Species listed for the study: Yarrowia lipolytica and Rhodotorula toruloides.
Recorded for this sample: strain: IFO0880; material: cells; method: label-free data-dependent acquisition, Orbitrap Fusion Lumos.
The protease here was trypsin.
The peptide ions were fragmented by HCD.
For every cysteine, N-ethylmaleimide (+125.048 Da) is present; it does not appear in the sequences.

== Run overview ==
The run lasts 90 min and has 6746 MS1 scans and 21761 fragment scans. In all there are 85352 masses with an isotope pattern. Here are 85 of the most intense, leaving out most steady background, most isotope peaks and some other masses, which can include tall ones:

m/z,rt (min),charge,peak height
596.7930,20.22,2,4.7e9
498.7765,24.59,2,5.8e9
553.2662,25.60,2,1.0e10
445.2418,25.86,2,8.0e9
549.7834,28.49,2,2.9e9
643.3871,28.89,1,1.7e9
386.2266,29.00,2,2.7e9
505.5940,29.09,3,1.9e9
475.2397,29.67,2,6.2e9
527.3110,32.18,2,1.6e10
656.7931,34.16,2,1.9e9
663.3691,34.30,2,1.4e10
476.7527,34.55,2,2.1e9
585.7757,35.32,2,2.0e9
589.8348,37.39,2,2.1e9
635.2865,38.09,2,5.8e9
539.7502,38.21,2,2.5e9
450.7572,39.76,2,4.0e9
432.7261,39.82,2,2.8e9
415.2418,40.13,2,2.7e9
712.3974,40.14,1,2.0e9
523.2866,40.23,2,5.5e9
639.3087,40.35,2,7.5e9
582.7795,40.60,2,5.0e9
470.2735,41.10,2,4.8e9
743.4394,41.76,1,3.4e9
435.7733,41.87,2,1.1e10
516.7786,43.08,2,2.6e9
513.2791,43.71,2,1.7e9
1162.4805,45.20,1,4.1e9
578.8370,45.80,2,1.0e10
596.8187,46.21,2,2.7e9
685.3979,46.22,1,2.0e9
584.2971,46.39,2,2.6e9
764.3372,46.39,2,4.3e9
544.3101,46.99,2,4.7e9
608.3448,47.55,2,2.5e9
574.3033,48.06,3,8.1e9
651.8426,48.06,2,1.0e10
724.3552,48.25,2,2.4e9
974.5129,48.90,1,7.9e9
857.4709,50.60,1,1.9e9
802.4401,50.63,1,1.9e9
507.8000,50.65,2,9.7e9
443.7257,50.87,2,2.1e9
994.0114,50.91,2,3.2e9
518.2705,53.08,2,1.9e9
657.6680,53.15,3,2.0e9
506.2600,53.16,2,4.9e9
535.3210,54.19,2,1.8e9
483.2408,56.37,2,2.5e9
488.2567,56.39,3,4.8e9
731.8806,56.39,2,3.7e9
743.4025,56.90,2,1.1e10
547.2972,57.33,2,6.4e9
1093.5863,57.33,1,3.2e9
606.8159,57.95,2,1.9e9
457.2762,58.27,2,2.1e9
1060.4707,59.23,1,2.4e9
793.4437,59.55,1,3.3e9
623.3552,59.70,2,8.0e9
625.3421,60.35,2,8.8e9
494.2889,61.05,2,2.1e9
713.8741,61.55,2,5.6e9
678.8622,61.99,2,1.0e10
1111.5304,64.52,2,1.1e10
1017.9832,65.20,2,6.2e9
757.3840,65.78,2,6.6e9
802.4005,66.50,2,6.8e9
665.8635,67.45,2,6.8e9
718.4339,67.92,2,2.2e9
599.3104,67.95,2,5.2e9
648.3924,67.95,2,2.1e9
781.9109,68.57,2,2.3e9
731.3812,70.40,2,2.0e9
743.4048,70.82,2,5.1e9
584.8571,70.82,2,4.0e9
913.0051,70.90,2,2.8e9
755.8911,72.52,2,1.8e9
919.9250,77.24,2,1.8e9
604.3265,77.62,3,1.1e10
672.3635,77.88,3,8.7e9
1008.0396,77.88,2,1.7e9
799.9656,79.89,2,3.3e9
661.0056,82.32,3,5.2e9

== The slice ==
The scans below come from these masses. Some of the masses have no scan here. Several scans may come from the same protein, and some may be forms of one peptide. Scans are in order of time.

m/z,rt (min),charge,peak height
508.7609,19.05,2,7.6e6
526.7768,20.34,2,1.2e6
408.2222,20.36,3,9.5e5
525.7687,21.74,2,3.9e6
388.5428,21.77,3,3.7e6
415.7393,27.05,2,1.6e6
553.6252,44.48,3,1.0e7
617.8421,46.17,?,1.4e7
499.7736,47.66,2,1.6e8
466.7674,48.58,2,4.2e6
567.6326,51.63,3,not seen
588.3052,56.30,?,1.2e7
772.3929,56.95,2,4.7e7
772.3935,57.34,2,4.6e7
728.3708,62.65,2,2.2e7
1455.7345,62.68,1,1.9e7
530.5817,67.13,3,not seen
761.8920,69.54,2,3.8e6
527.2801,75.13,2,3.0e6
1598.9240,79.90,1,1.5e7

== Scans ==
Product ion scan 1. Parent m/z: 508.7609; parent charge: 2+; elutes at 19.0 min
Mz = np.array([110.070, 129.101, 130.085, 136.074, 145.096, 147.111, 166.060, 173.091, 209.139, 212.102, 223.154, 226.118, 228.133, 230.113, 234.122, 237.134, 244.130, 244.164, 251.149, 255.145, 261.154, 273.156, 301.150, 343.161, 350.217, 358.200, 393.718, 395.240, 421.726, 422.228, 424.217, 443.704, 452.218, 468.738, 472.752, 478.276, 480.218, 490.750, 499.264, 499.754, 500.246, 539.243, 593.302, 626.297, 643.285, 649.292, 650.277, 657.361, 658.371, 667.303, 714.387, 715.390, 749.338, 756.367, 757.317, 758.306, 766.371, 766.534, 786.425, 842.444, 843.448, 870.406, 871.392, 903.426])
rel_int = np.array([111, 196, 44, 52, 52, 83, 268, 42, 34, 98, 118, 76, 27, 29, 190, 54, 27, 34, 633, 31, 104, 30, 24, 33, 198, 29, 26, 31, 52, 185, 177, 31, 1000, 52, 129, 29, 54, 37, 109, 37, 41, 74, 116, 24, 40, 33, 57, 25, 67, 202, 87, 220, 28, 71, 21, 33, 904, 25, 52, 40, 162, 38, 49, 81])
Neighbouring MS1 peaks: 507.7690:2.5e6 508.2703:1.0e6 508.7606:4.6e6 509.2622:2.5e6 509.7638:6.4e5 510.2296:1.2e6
Best hit: IHVQDYNK - very high
Source protein: protein-histidine N-methyltransferase (FGENESH: predicted gene_7.324, A0A0K3CGI1)
Peak annotations:
y1 +K	147.111
y2 +N	261.154
y3 +Y	424.217
y4 +D	539.243
y5 +Q	667.303
y6 +V	766.371
y7 +H	903.426
y7^2+	452.218
b2 +IH	251.149
b3 +V	350.217
b4 +Q	478.276
b5 +D	593.302
b6 +Y	756.367
b7 +N	870.406
y1-H2O	129.101
y1-NH3	130.085
y2-NH3	244.130
y5-H2O	649.292
y5-NH3	650.277
y6-NH3	749.338
y7-NH3^2+	443.704
a2	223.154
p-H2O^2+	499.754
p-NH3^2+	500.246
internal-HV-CO	209.139
internal-VQ	228.133
internal-HV	237.134
internal-VQD	343.161
internal-HVQD	480.218
immonium H	110.070
immonium Y	136.074

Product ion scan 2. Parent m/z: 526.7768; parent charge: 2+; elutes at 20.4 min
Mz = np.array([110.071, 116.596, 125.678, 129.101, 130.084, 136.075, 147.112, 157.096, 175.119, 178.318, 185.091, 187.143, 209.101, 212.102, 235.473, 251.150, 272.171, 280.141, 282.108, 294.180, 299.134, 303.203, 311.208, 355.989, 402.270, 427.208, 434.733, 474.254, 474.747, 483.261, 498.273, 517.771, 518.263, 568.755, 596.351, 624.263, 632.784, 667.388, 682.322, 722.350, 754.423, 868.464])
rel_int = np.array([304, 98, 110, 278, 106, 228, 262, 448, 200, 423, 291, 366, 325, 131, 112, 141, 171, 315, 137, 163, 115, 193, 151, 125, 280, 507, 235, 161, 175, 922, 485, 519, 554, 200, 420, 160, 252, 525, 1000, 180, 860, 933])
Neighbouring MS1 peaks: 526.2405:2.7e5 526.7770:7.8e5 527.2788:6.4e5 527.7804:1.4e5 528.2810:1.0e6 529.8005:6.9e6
Best hit: SPNSAGHVGVK - very high
Source protein: DUF2407 C-terminal domain-domain containing protein (AAT19DRAFT_15205, A0A2T0A6J6)
Peak annotations:
y1 +K	147.112
y3 +GV	303.203
y4 +V	402.270
y6 +GH	596.351
y7 +A	667.388
y8 +S	754.423
y9 +N	868.464
y9^2+	434.733
y10^2+ +P	483.261
b2 +SP	185.091
b3 +N	299.134
y1-H2O	129.101
y1-NH3	130.084
y10-H2O^2+	474.254
y10-NH3^2+	474.747
b3-NH3	282.108
a2	157.096
p-H2O^2+	517.771
p-NH3^2+	518.263
internal-PN	212.102
immonium H	110.071

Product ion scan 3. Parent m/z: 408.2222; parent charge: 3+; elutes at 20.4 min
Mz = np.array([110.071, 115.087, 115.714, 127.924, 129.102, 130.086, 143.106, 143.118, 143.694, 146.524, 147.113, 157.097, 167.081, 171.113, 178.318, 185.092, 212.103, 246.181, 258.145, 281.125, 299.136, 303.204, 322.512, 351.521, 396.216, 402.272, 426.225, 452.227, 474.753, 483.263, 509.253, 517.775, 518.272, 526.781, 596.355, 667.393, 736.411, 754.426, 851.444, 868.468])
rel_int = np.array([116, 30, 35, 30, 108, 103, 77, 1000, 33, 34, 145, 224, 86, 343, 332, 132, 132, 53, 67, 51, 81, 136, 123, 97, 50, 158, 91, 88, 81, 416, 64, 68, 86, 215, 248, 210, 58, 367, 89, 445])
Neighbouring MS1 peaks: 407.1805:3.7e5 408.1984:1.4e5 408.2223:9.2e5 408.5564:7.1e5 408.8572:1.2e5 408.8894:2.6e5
Compared with scan 2, this peptide measures about 170.11 Da heavier. The two peak together, so the shorter may have broken off the longer in the ion source. Shared peaks include that scan's y1, y3, y4, y6, y7, y8, y9 and y10^2+.
Best hit: AVSPNSAGHVGVK - very high
Source protein: DUF2407 C-terminal domain-domain containing protein (AAT19DRAFT_15205, A0A2T0A6J6)
Peak annotations:
y1 +K	147.113
y2 +V	246.181
y3 +G	303.204
y4 +V	402.272
y6 +GH	596.355
y7 +A	667.393
y8 +S	754.426
y9 +N	868.468
y10^2+ +P	483.263
y10^3+	322.512
y11^2+ +S	526.781
y11^3+	351.521
b2 +AV	171.113
b3 +S	258.145
y1-H2O	129.102
y1-NH3	130.086
y8-H2O	736.411
y9-NH3	851.444
y9-NH3^2+	426.225
y10-NH3^2+	474.753
y11-H2O^2+	517.775
y11-NH3^2+	518.272
b10-NH3^2+	452.227
a2	143.118
internal-VG	157.097
internal-SP-H2O	167.081
internal-SP	185.092
internal-PN	212.103
internal-SPN-H2O	281.125
internal-SPN	299.136
immonium H	110.071

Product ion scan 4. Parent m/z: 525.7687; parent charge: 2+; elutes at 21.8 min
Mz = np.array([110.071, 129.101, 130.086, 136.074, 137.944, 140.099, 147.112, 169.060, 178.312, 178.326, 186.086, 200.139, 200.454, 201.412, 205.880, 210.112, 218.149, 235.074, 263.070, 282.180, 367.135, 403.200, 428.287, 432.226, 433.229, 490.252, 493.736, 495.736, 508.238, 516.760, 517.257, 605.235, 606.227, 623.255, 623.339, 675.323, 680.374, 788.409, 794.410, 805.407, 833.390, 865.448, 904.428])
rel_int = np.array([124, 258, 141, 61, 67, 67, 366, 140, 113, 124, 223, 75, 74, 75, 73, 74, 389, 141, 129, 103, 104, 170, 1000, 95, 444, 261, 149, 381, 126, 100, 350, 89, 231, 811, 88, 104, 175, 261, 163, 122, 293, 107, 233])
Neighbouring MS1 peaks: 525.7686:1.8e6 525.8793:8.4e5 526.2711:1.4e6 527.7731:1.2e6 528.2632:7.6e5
Best hit: ANANHDPLAK - very high
Source protein: BY PROTMAP: gi|472588666|gb|EMS26138.1| alkaline phosphatase D [Rhodosporidium toruloides NP11] gi|647396455|emb|CDR38676.1| RHTO0S03e12024g1_1 [Rhodosporidium toruloides] (FGENESH: predicted gene_17.48, A0A0K3CNZ7)
Peak annotations:
y1 +K	147.112
y2 +A	218.149
y4 +PL	428.287
y6 +HD	680.374
y7 +N	794.410
y8 +A	865.448
y8^2+	433.229
y9^2+ +N	490.252
b2 +AN	186.086
b6	623.255
b8 +PL	833.390
b9 +A	904.428
y1-H2O	129.101
y1-NH3	130.086
y2-H2O	200.139
b2-NH3	169.060
b6-H2O	605.235
b6-NH3	606.227
p-H2O^2+	516.760
p-NH3^2+	517.257
internal-PLA	282.180
internal-NHD	367.135
immonium H	110.071

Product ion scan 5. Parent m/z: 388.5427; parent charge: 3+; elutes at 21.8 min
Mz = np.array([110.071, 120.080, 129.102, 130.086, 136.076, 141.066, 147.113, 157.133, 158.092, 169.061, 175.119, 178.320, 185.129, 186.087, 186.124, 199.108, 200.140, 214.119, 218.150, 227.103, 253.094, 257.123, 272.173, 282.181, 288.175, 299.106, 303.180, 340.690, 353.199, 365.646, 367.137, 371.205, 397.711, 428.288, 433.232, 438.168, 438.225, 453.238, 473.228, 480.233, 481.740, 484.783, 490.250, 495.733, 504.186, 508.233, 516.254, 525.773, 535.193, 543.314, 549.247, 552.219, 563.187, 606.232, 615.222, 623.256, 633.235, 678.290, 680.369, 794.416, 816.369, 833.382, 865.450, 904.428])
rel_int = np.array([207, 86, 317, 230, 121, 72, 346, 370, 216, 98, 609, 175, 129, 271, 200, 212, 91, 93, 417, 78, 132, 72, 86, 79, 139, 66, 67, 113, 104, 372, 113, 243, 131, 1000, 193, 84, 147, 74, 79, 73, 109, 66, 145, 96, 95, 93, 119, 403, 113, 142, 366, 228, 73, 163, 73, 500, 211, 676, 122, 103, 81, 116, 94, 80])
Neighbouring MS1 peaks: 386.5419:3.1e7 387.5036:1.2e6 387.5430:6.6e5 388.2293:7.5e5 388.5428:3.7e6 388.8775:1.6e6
Compared with scan 4, the neutral mass is about 113.08 Da heavier. The peaks in common include scan 4's y1, y2, y4, y6, y7, y8, y8^2+ and y9^2+.
Best hit: IANANHDPLAK - very high
Source protein: BY PROTMAP: gi|472588666|gb|EMS26138.1| alkaline phosphatase D [Rhodosporidium toruloides NP11] gi|647396455|emb|CDR38676.1| RHTO0S03e12024g1_1 [Rhodosporidium toruloides] (FGENESH: predicted gene_17.48, A0A0K3CNZ7)
Peak annotations:
y1 +K	147.113
y2 +A	218.150
y4 +PL	428.288
y5 +D	543.314
y6 +H	680.369
y6^2+	340.690
y7 +N	794.416
y7^2+	397.711
y8 +A	865.450
y8^2+	433.232
y9^2+ +N	490.250
y10^2+ +A	525.773
b2 +IA	185.129
b8	833.382
y1-H2O	129.102
y1-NH3	130.086
y2-H2O	200.140
y9-NH3^2+	481.740
b8-NH3	816.369
a2	157.133
internal-ANA	257.123
internal-PLA	282.181
internal-NHD	367.137
immonium H	110.071

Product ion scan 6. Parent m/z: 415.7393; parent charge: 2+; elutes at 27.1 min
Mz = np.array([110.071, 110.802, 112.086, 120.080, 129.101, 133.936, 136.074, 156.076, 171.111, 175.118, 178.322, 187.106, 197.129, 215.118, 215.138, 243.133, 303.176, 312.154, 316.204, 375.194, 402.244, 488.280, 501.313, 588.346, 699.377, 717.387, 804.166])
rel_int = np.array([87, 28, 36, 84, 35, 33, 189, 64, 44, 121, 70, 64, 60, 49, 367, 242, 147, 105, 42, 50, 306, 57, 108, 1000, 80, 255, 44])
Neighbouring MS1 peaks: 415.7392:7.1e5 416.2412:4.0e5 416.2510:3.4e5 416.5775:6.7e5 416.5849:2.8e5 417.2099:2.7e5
Best hit: LESVVAGR - very high
Source protein: FGENESH: predicted gene_9.358 protein (FGENESH: predicted gene_9.358, A0A0K3CPN4)
Peak annotations:
y1 +R	175.118
y3 +AG	303.176
y4 +V	402.244
y5 +V	501.313
y6 +S	588.346
y7 +E	717.387
b2 +LE	243.133
y7-H2O	699.377
b3-H2O	312.154
a2	215.138
internal-VA	171.111
internal-SV	187.106
immonium R-NH3	112.086

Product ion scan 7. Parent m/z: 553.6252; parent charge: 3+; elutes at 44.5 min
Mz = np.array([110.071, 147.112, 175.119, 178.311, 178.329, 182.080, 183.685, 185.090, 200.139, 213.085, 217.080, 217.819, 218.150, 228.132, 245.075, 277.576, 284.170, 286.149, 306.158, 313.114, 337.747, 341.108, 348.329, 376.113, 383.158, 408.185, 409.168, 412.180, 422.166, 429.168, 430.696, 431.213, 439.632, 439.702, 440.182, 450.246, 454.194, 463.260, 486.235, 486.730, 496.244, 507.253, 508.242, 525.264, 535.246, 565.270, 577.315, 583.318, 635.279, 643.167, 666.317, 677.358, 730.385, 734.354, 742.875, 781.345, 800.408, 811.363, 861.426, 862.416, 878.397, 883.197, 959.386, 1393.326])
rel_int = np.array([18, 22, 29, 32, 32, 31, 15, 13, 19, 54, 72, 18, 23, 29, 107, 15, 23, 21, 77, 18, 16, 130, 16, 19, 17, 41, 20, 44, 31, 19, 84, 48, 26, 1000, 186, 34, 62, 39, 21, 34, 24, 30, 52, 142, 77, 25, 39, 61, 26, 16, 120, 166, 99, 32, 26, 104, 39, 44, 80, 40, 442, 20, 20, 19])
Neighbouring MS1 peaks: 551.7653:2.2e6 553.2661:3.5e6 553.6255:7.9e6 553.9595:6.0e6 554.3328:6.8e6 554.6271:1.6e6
Best hit: RREELLQVEAEMR - high
Source protein: H/ACA ribonucleoprotein complex non-core subunit NAF1 (FGENESH: predicted gene_17.83, A0A0K3CP28)
Peak annotations:
y1 +R	175.119
y2 +M	306.158
y5 +EAE	635.279
y6 +V	734.354
y7 +Q	862.416
b4^2+	286.149
b7^2+ +LLQ	463.260
b9^2+ +VE	577.315
b11^2+ +AE	677.358
b12^2+ +M	742.875
Likely also present: GGIPDTDFAGR, charge 2, m/z 553.27; its peaks: b3 228.132, y4 450.246, y5 565.270, y6 666.317, y7 781.345, y8 878.397

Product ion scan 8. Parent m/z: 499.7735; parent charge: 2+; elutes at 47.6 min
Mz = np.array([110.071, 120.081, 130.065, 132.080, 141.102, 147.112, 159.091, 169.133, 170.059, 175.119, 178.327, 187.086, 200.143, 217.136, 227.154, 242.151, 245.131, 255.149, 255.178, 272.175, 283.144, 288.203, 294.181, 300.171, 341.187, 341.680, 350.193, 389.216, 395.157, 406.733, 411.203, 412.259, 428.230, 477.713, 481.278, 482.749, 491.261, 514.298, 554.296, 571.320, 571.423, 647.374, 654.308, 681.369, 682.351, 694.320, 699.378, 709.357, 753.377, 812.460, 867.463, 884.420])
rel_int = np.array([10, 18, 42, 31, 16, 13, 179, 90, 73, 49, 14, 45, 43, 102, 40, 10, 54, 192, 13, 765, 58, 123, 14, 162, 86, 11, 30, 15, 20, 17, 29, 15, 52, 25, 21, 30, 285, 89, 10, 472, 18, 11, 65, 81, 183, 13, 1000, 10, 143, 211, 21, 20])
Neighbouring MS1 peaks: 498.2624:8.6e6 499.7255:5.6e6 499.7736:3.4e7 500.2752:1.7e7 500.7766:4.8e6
Best hit: WIQGPEIR - very high
Source protein: BY PROTMAP: gi|472588666|gb|EMS26138.1| alkaline phosphatase D [Rhodosporidium toruloides NP11] gi|647396455|emb|CDR38676.1| RHTO0S03e12024g1_1 [Rhodosporidium toruloides] (FGENESH: predicted gene_17.48, A0A0K3CNZ7)
Peak annotations:
y1 +R	175.119
y2 +I	288.203
y4 +PE	514.298
y5 +G	571.320
y6 +Q	699.378
y6^2+	350.193
y7 +I	812.460
y7^2+	406.733
b2 +WI	300.171
b3 +Q	428.230
y5-NH3	554.296
y6-H2O	681.369
y6-NH3	682.351
y6-H2O^2+	341.187
y6-NH3^2+	341.680
b3-NH3	411.203
b6-NH3	694.320
a2	272.175
p-NH3^2+	491.261
internal-IQ	242.151
immonium W	159.091

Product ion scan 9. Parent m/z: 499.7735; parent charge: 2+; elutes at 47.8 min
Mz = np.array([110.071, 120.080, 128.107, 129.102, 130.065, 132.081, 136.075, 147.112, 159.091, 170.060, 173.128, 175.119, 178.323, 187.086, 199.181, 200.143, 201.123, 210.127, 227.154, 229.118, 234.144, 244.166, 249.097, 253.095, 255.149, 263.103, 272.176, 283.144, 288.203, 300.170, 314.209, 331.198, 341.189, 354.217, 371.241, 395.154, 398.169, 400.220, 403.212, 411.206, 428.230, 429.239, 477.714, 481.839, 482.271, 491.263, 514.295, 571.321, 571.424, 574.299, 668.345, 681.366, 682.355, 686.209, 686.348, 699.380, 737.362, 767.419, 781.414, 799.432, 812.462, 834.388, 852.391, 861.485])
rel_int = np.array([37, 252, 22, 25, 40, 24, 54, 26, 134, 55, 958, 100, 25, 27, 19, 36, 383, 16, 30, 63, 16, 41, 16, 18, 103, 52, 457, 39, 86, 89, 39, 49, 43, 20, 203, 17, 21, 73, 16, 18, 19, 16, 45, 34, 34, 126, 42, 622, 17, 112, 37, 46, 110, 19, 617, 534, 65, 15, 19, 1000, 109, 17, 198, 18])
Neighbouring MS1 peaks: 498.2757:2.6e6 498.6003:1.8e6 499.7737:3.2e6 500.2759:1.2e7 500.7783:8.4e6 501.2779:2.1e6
The same precursor as scan 8 and at about the same time. Shared peaks include that scan's b2, b3, y1, y2, y4, y5, y6 and y7.
Best hit: WIQGPEIR - very high
Source protein: BY PROTMAP: gi|472588666|gb|EMS26138.1| alkaline phosphatase D [Rhodosporidium toruloides NP11] gi|647396455|emb|CDR38676.1| RHTO0S03e12024g1_1 [Rhodosporidium toruloides] (FGENESH: predicted gene_17.48, A0A0K3CNZ7)
Peak annotations:
y1 +R	175.119
y2 +I	288.203
y4 +PE	514.295
y5 +G	571.321
y6 +Q	699.380
y7 +I	812.462
b2 +WI	300.170
b3 +Q	428.230
y3-NH3	400.220
y6-H2O	681.366
y6-NH3	682.355
y6-H2O^2+	341.189
b3-NH3	411.206
a2	272.176
p-NH3^2+	491.263
immonium W	159.091

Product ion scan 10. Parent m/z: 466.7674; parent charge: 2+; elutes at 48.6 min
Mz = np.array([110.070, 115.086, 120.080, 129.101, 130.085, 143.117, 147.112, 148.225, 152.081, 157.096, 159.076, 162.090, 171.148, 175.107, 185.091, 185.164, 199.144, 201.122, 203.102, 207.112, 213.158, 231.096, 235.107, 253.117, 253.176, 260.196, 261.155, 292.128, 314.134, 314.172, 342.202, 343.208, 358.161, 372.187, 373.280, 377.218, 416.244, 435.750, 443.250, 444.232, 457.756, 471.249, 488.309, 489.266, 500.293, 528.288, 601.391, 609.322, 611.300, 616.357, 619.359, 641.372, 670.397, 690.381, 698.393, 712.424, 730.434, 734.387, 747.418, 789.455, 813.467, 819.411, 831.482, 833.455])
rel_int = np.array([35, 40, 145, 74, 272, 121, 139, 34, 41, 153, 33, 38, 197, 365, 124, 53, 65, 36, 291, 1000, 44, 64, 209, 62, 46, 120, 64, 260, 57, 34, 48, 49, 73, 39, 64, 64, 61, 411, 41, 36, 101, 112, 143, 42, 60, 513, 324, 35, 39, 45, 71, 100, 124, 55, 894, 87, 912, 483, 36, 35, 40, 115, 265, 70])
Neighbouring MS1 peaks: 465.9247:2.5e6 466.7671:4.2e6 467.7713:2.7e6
Best hit: TTEIDIIK - very high
Source protein: RHTO0S24e01178g1_1 (RHTO0S_24e01178g, A0A061BML1)
Peak annotations:
y1 +K	147.112
y2 +I	260.196
y3 +I	373.280
y4 +D	488.309
y5 +I	601.391
y6 +E	730.434
y7 +T	831.482
y7^2+	416.244
b2 +TT	203.102
y1-H2O	129.101
y1-NH3	130.085
y6-H2O	712.424
y7-H2O	813.467
b2-H2O	185.091
b3-H2O	314.134
a2	175.107
internal-IDI	342.202
internal-EID	358.161

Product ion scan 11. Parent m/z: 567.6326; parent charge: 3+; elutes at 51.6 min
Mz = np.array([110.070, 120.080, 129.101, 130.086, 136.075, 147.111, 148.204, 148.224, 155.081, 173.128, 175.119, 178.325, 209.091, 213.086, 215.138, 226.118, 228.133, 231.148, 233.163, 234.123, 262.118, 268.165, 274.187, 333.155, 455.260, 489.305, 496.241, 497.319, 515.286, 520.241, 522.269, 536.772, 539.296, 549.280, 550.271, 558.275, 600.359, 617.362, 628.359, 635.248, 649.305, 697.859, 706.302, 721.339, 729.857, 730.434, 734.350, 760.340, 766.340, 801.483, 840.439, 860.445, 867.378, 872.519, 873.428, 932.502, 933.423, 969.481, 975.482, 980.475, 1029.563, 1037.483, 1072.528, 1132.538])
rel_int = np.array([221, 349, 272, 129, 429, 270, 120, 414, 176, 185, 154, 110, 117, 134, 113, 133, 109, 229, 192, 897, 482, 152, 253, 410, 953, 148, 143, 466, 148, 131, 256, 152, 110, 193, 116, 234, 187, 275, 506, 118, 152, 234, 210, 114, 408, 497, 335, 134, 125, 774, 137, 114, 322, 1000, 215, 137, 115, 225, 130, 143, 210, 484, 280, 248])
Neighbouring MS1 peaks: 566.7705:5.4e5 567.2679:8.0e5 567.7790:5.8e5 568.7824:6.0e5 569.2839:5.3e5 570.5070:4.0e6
Best hit: RIVQMPDEYLPPNK picked at isotope +1 - very high
Source protein: RHTO0S08e05204g1_1 (RHTO0S_08e05204g, A0A061B7A1)
Peak annotations:
y1 +K	147.111
y4 +PPN	455.260
y4^2+	228.133
y7 +EYL	860.445
y8 +D	975.482
y9 +P	1072.528
y9^2+	536.772
b4	497.319
b5 +M	628.359
b7 +PD	840.439
b8 +E	969.481
b9 +Y	1132.538
y1-H2O	129.101
y1-NH3	130.086
immonium Y	136.075

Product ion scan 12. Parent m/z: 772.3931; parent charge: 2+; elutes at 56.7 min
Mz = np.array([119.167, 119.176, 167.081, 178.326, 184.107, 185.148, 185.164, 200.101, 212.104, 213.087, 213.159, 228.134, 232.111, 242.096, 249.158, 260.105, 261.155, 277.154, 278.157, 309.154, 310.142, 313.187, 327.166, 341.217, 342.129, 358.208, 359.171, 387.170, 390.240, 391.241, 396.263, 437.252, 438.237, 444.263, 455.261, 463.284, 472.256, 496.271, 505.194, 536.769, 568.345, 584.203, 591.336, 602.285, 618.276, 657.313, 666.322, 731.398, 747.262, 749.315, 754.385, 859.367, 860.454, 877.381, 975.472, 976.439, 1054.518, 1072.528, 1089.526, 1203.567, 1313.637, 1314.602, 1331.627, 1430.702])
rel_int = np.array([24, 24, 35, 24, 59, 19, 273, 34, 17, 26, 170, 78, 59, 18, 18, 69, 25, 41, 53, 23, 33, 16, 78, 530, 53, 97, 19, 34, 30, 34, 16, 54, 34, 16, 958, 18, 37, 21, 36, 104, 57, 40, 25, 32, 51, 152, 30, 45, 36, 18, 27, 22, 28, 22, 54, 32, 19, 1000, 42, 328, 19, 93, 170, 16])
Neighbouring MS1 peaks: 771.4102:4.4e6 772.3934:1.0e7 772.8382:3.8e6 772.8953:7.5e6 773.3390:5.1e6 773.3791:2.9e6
Best hit: IVQMPDEYLPPNK - very high
Source protein: RHTO0S08e05204g1_1 (RHTO0S_08e05204g, A0A061B7A1)
Peak annotations:
y2 +NK	261.155
y3 +P	358.208
y4 +P	455.261
y5 +L	568.345
y6 +Y	731.398
y7 +E	860.454
y8 +D	975.472
y9 +P	1072.528
y9^2+	536.769
y10 +M	1203.567
y10^2+	602.285
y11 +Q	1331.627
y11^2+	666.322
y12 +V	1430.702
b2 +IV	213.159
b3 +Q	341.217
b4 +M	472.256
b8	976.439
b9 +L	1089.526
y4-H2O	437.252
y4-NH3	438.237
y9-H2O	1054.518
y11-NH3	1314.602
y11-H2O^2+	657.313
a2	185.164
a4	444.263
internal-PN-CO	184.107
internal-PN	212.104
internal-PD	213.087
internal-VQ	228.134
internal-QM-CO	232.111
internal-YL-CO	249.158
internal-QM	260.105
internal-YL	277.154
internal-PPN	309.154
internal-PDE	342.129
internal-VQM	359.171
internal-PDEY	505.194
internal-PDEYL	618.276

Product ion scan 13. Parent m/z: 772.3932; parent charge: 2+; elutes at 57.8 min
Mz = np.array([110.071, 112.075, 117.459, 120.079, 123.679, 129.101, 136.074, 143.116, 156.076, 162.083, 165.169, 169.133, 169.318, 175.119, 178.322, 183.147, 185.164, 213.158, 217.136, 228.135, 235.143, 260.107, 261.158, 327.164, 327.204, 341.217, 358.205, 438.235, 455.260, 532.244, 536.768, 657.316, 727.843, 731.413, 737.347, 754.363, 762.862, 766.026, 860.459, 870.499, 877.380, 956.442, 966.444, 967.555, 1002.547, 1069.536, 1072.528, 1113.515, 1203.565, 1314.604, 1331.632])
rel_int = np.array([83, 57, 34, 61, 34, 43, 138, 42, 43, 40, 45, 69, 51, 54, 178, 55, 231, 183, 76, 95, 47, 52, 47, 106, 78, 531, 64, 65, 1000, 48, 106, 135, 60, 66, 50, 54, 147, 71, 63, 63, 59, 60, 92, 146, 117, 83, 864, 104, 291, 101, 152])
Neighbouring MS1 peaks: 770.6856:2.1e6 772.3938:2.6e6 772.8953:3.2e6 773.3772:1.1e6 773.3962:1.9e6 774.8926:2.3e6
The same precursor as scan 12. Recurring here: that scan's y3, y4, y6, y7, y9, y9^2+, y10 and y11.
Best hit: IVQMPDEYLPPNK - very high
Source protein: RHTO0S08e05204g1_1 (RHTO0S_08e05204g, A0A061B7A1)
Peak annotations:
y2 +NK	261.158
y3 +P	358.205
y4 +P	455.260
y6 +YL	731.413
y7 +E	860.459
y9 +PD	1072.528
y9^2+	536.768
y10 +M	1203.565
y11 +Q	1331.632
b2 +IV	213.158
b3 +Q	341.217
y1-H2O	129.101
y4-NH3	438.235
y11-NH3	1314.604
y11-H2O^2+	657.316
a2	185.164
internal-VQ	228.135
internal-QM	260.107
immonium Y	136.074

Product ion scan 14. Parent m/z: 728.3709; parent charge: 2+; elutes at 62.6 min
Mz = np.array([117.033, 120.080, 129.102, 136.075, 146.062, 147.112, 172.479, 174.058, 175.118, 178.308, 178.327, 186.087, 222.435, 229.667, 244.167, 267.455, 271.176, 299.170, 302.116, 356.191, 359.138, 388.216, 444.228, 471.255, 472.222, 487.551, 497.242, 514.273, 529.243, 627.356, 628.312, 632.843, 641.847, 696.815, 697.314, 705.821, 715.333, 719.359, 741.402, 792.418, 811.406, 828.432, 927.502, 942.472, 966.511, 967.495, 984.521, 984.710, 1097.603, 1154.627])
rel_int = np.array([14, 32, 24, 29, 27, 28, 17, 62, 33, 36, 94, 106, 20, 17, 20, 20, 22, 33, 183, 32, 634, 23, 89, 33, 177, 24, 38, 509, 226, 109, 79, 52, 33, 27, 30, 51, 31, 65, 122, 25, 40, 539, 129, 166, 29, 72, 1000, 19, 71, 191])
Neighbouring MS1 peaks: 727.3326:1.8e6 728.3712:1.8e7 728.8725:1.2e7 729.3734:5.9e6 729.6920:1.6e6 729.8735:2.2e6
Best hit: [Acetyl]-MQGIGVSNLPNQR - very high
Source protein: RHTO0S24e01178g1_1 (RHTO0S_24e01178g, A0A061BML1)
Peak annotations:
y1 +R	175.118
y4 +PNQ	514.273
y5 +L	627.356
y6 +N	741.402
y7 +S	828.432
y8 +V	927.502
y9 +G	984.521
y10 +I	1097.603
y11 +G	1154.627
y12^2+ +Q	641.847
b1 +[Acetyl]-M	174.058
b2 +Q	302.116
b3 +G	359.138
b4 +I	472.222
b5 +G	529.243
b6 +V	628.312
b9 +SNL	942.472
y4-NH3	497.242
y7-NH3	811.406
y9-H2O	966.511
y9-NH3	967.495
y12-H2O^2+	632.843
a1	146.062
a4	444.228
internal-QG	186.087
internal-QGI	299.170
internal-QGIG	356.191

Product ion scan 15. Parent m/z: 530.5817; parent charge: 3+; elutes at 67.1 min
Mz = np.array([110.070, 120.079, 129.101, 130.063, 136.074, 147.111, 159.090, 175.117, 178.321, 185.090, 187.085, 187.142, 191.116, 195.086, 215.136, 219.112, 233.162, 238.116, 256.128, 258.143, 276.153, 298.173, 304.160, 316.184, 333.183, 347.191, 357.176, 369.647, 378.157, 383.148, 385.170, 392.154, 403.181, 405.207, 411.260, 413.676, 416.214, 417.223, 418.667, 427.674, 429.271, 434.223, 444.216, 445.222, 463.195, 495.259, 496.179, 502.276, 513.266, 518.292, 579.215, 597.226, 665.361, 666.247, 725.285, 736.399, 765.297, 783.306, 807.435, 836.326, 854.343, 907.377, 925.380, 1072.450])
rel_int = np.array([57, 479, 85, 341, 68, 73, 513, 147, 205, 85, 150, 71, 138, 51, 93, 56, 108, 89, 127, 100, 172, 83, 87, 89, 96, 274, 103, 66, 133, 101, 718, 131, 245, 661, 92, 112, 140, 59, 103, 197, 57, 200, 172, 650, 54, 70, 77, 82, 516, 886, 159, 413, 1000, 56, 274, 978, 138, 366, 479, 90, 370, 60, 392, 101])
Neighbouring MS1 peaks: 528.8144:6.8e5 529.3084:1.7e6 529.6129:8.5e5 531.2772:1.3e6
Best hit: GHGEDTWAAFLTER - very high
Source protein: BY PROTMAP: gi|472588666|gb|EMS26138.1| alkaline phosphatase D [Rhodosporidium toruloides NP11] gi|647396455|emb|CDR38676.1| RHTO0S03e12024g1_1 [Rhodosporidium toruloides] (FGENESH: predicted gene_17.48, A0A0K3CNZ7)
Peak annotations:
y1 +R	175.117
y2 +E	304.160
y3 +T	405.207
y4 +L	518.292
y5 +F	665.361
y5^2+	333.183
y6 +A	736.399
y7 +A	807.435
b2 +GH	195.086
b5 +GED	496.179
b6 +T	597.226
b7 +W	783.306
b7^2+	392.154
b8 +A	854.343
b8^2+	427.674
b9 +A	925.380
b9^2+	463.195
b10 +F	1072.450
b6-H2O	579.215
b7-H2O	765.297
b7-H2O^2+	383.148
b8-H2O	836.326
b8-H2O^2+	418.667
b9-H2O	907.377
internal-AF-CO	191.116
internal-AF	219.112
immonium H	110.070
immonium F	120.079
immonium W	159.090

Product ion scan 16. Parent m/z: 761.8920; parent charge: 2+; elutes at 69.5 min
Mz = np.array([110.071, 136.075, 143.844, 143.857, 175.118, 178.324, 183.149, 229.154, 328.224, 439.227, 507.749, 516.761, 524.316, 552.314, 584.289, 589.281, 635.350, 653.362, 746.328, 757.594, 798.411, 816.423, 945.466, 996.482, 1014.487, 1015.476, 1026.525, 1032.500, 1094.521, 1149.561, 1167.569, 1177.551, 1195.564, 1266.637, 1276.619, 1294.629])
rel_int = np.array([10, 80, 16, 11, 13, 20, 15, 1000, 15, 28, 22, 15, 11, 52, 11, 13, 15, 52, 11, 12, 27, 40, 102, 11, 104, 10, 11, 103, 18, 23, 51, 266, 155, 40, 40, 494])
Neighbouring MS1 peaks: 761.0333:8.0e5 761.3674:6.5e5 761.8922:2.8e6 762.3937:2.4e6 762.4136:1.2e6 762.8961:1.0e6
Best hit: TVTHLTYESYVPL - very high
Source protein: Uncharacterized protein (AAT19DRAFT_12718, A0A2T0AH48)
Peak annotations:
y2 +PL	229.154
y3 +V	328.224
b4	439.227
b5 +L	552.314
b6 +T	653.362
b7 +Y	816.423
b8 +E	945.466
b9 +S	1032.500
b10 +Y	1195.564
b11 +V	1294.629
b6-H2O	635.350
b7-H2O	798.411
b9-H2O	1014.487
b9-H2O^2+	507.749
b10-H2O	1177.551
b10-H2O^2+	589.281
b11-H2O	1276.619
a5	524.316
a10	1167.569
a11	1266.637
immonium H	110.071
immonium Y	136.075

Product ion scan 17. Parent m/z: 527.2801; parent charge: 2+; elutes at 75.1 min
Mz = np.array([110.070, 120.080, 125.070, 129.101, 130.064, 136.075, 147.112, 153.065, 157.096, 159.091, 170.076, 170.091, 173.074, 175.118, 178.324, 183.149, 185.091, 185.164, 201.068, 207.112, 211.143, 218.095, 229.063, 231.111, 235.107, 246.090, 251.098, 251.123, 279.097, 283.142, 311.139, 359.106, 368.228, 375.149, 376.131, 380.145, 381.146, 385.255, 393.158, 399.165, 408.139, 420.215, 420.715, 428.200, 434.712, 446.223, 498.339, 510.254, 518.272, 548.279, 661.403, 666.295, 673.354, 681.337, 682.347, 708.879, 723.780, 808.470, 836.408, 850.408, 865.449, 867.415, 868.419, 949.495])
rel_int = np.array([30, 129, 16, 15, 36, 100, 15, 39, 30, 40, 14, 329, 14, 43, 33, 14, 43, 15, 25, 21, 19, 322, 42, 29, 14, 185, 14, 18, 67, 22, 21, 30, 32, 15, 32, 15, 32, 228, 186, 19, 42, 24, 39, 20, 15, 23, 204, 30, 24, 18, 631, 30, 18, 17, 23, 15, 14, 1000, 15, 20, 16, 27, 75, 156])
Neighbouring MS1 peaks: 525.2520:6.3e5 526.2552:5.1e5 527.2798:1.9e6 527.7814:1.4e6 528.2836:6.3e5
Best hit: NMFYLPIR - very high
Source protein: BY PROTMAP: gi|472588666|gb|EMS26138.1| alkaline phosphatase D [Rhodosporidium toruloides NP11] gi|647396455|emb|CDR38676.1| RHTO0S03e12024g1_1 [Rhodosporidium toruloides] (FGENESH: predicted gene_17.48, A0A0K3CNZ7)
Peak annotations:
y1 +R	175.118
y3 +PI	385.255
y4 +L	498.339
y5 +Y	661.403
y6 +F	808.470
b2 +NM	246.090
b3 +F	393.158
y3-NH3	368.228
b2-NH3	229.063
b3-H2O	375.149
b3-NH3	376.131
a2	218.095
p-H2O^2+	518.272
internal-LP-CO	183.149
internal-LP	211.143
internal-FY-CO	283.142
internal-FY	311.139
immonium F	120.080
immonium Y	136.075

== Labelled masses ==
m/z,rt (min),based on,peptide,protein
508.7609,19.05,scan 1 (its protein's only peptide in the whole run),IHVQDYNK,protein-histidine N-methyltransferase (A0A0K3CGI1) (rests on one peptide)
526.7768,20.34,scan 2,SPNSAGHVGVK,DUF2407 C-terminal domain-domain containing protein (A0A2T0A6J6)
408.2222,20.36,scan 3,AVSPNSAGHVGVK,DUF2407 C-terminal domain-domain containing protein (A0A2T0A6J6)
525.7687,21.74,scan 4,ANANHDPLAK,BY PROTMAP: gi|472588666|gb|EMS26138.1| alkaline phosphatase D [Rhodosporidium toruloides NP11] gi|647396455|emb|CDR38676.1| RHTO0S03e12024g1_1 [Rhodosporidium toruloides] (A0A0K3CNZ7)
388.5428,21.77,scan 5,IANANHDPLAK,BY PROTMAP: gi|472588666|gb|EMS26138.1| alkaline phosphatase D [Rhodosporidium toruloides NP11] gi|647396455|emb|CDR38676.1| RHTO0S03e12024g1_1 [Rhodosporidium toruloides] (A0A0K3CNZ7)
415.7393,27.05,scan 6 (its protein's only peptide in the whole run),LESVVAGR,FGENESH: predicted gene_9.358 protein (A0A0K3CPN4) (rests on one peptide)
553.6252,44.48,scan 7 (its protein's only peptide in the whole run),RREELLQVEAEMR,H/ACA ribonucleoprotein complex non-core subunit NAF1 (A0A0K3CP28) (rests on one peptide)
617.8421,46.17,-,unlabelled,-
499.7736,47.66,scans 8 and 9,WIQGPEIR,BY PROTMAP: gi|472588666|gb|EMS26138.1| alkaline phosphatase D [Rhodosporidium toruloides NP11] gi|647396455|emb|CDR38676.1| RHTO0S03e12024g1_1 [Rhodosporidium toruloides] (A0A0K3CNZ7)
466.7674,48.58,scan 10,TTEIDIIK,RHTO0S24e01178g1_1 (A0A061BML1)
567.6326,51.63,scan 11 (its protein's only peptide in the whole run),RIVQMPDEYLPPNK picked at isotope +1,RHTO0S08e05204g1_1 (A0A061B7A1) (rests on one peptide)
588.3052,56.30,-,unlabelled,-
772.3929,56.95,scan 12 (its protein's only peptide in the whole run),IVQMPDEYLPPNK,RHTO0S08e05204g1_1 (A0A061B7A1) (rests on one peptide)
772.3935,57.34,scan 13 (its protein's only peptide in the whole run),IVQMPDEYLPPNK,RHTO0S08e05204g1_1 (A0A061B7A1) (rests on one peptide)
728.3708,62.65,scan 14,[Acetyl]-MQGIGVSNLPNQR,RHTO0S24e01178g1_1 (A0A061BML1)
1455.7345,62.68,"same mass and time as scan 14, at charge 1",[Acetyl]-MQGIGVSNLPNQR,RHTO0S24e01178g1_1 (A0A061BML1)
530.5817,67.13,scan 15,GHGEDTWAAFLTER,BY PROTMAP: gi|472588666|gb|EMS26138.1| alkaline phosphatase D [Rhodosporidium toruloides NP11] gi|647396455|emb|CDR38676.1| RHTO0S03e12024g1_1 [Rhodosporidium toruloides] (A0A0K3CNZ7)
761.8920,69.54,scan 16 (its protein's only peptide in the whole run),TVTHLTYESYVPL,Uncharacterized protein (A0A2T0AH48) (rests on one peptide)
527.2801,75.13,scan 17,NMFYLPIR,BY PROTMAP: gi|472588666|gb|EMS26138.1| alkaline phosphatase D [Rhodosporidium toruloides NP11] gi|647396455|emb|CDR38676.1| RHTO0S03e12024g1_1 [Rhodosporidium toruloides] (A0A0K3CNZ7)
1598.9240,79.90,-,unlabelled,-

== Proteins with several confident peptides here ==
- Scans 2 and 3: 2 peptides of DUF2407 C-terminal domain-domain containing protein (AAT19DRAFT_15205, A0A2T0A6J6). These scans cover residues 177-189 of its 387 residues.
- Scans 4, 5, 8, 9, 15 and 17: 5 peptides of BY PROTMAP: gi|472588666|gb|EMS26138.1| alkaline phosphatase D [Rhodosporidium toruloides NP11] gi|647396455|emb|CDR38676.1| RHTO0S03e12024g1_1 [Rhodosporidium toruloides] (FGENESH: predicted gene_17.48, A0A0K3CNZ7). These scans cover residues 290-297, 480-490, 562-575 and 616-623 of its 726 residues.
- Scans 10 and 14: 2 peptides of RHTO0S24e01178g1_1 (RHTO0S_24e01178g, A0A061BML1). These scans cover residues 1-13 and 65-72 of its 385 residues.
- Scans 11, 12 and 13: 2 peptides of RHTO0S08e05204g1_1 (RHTO0S_08e05204g, A0A061B7A1). These scans cover residues 199-212 of its 298 residues.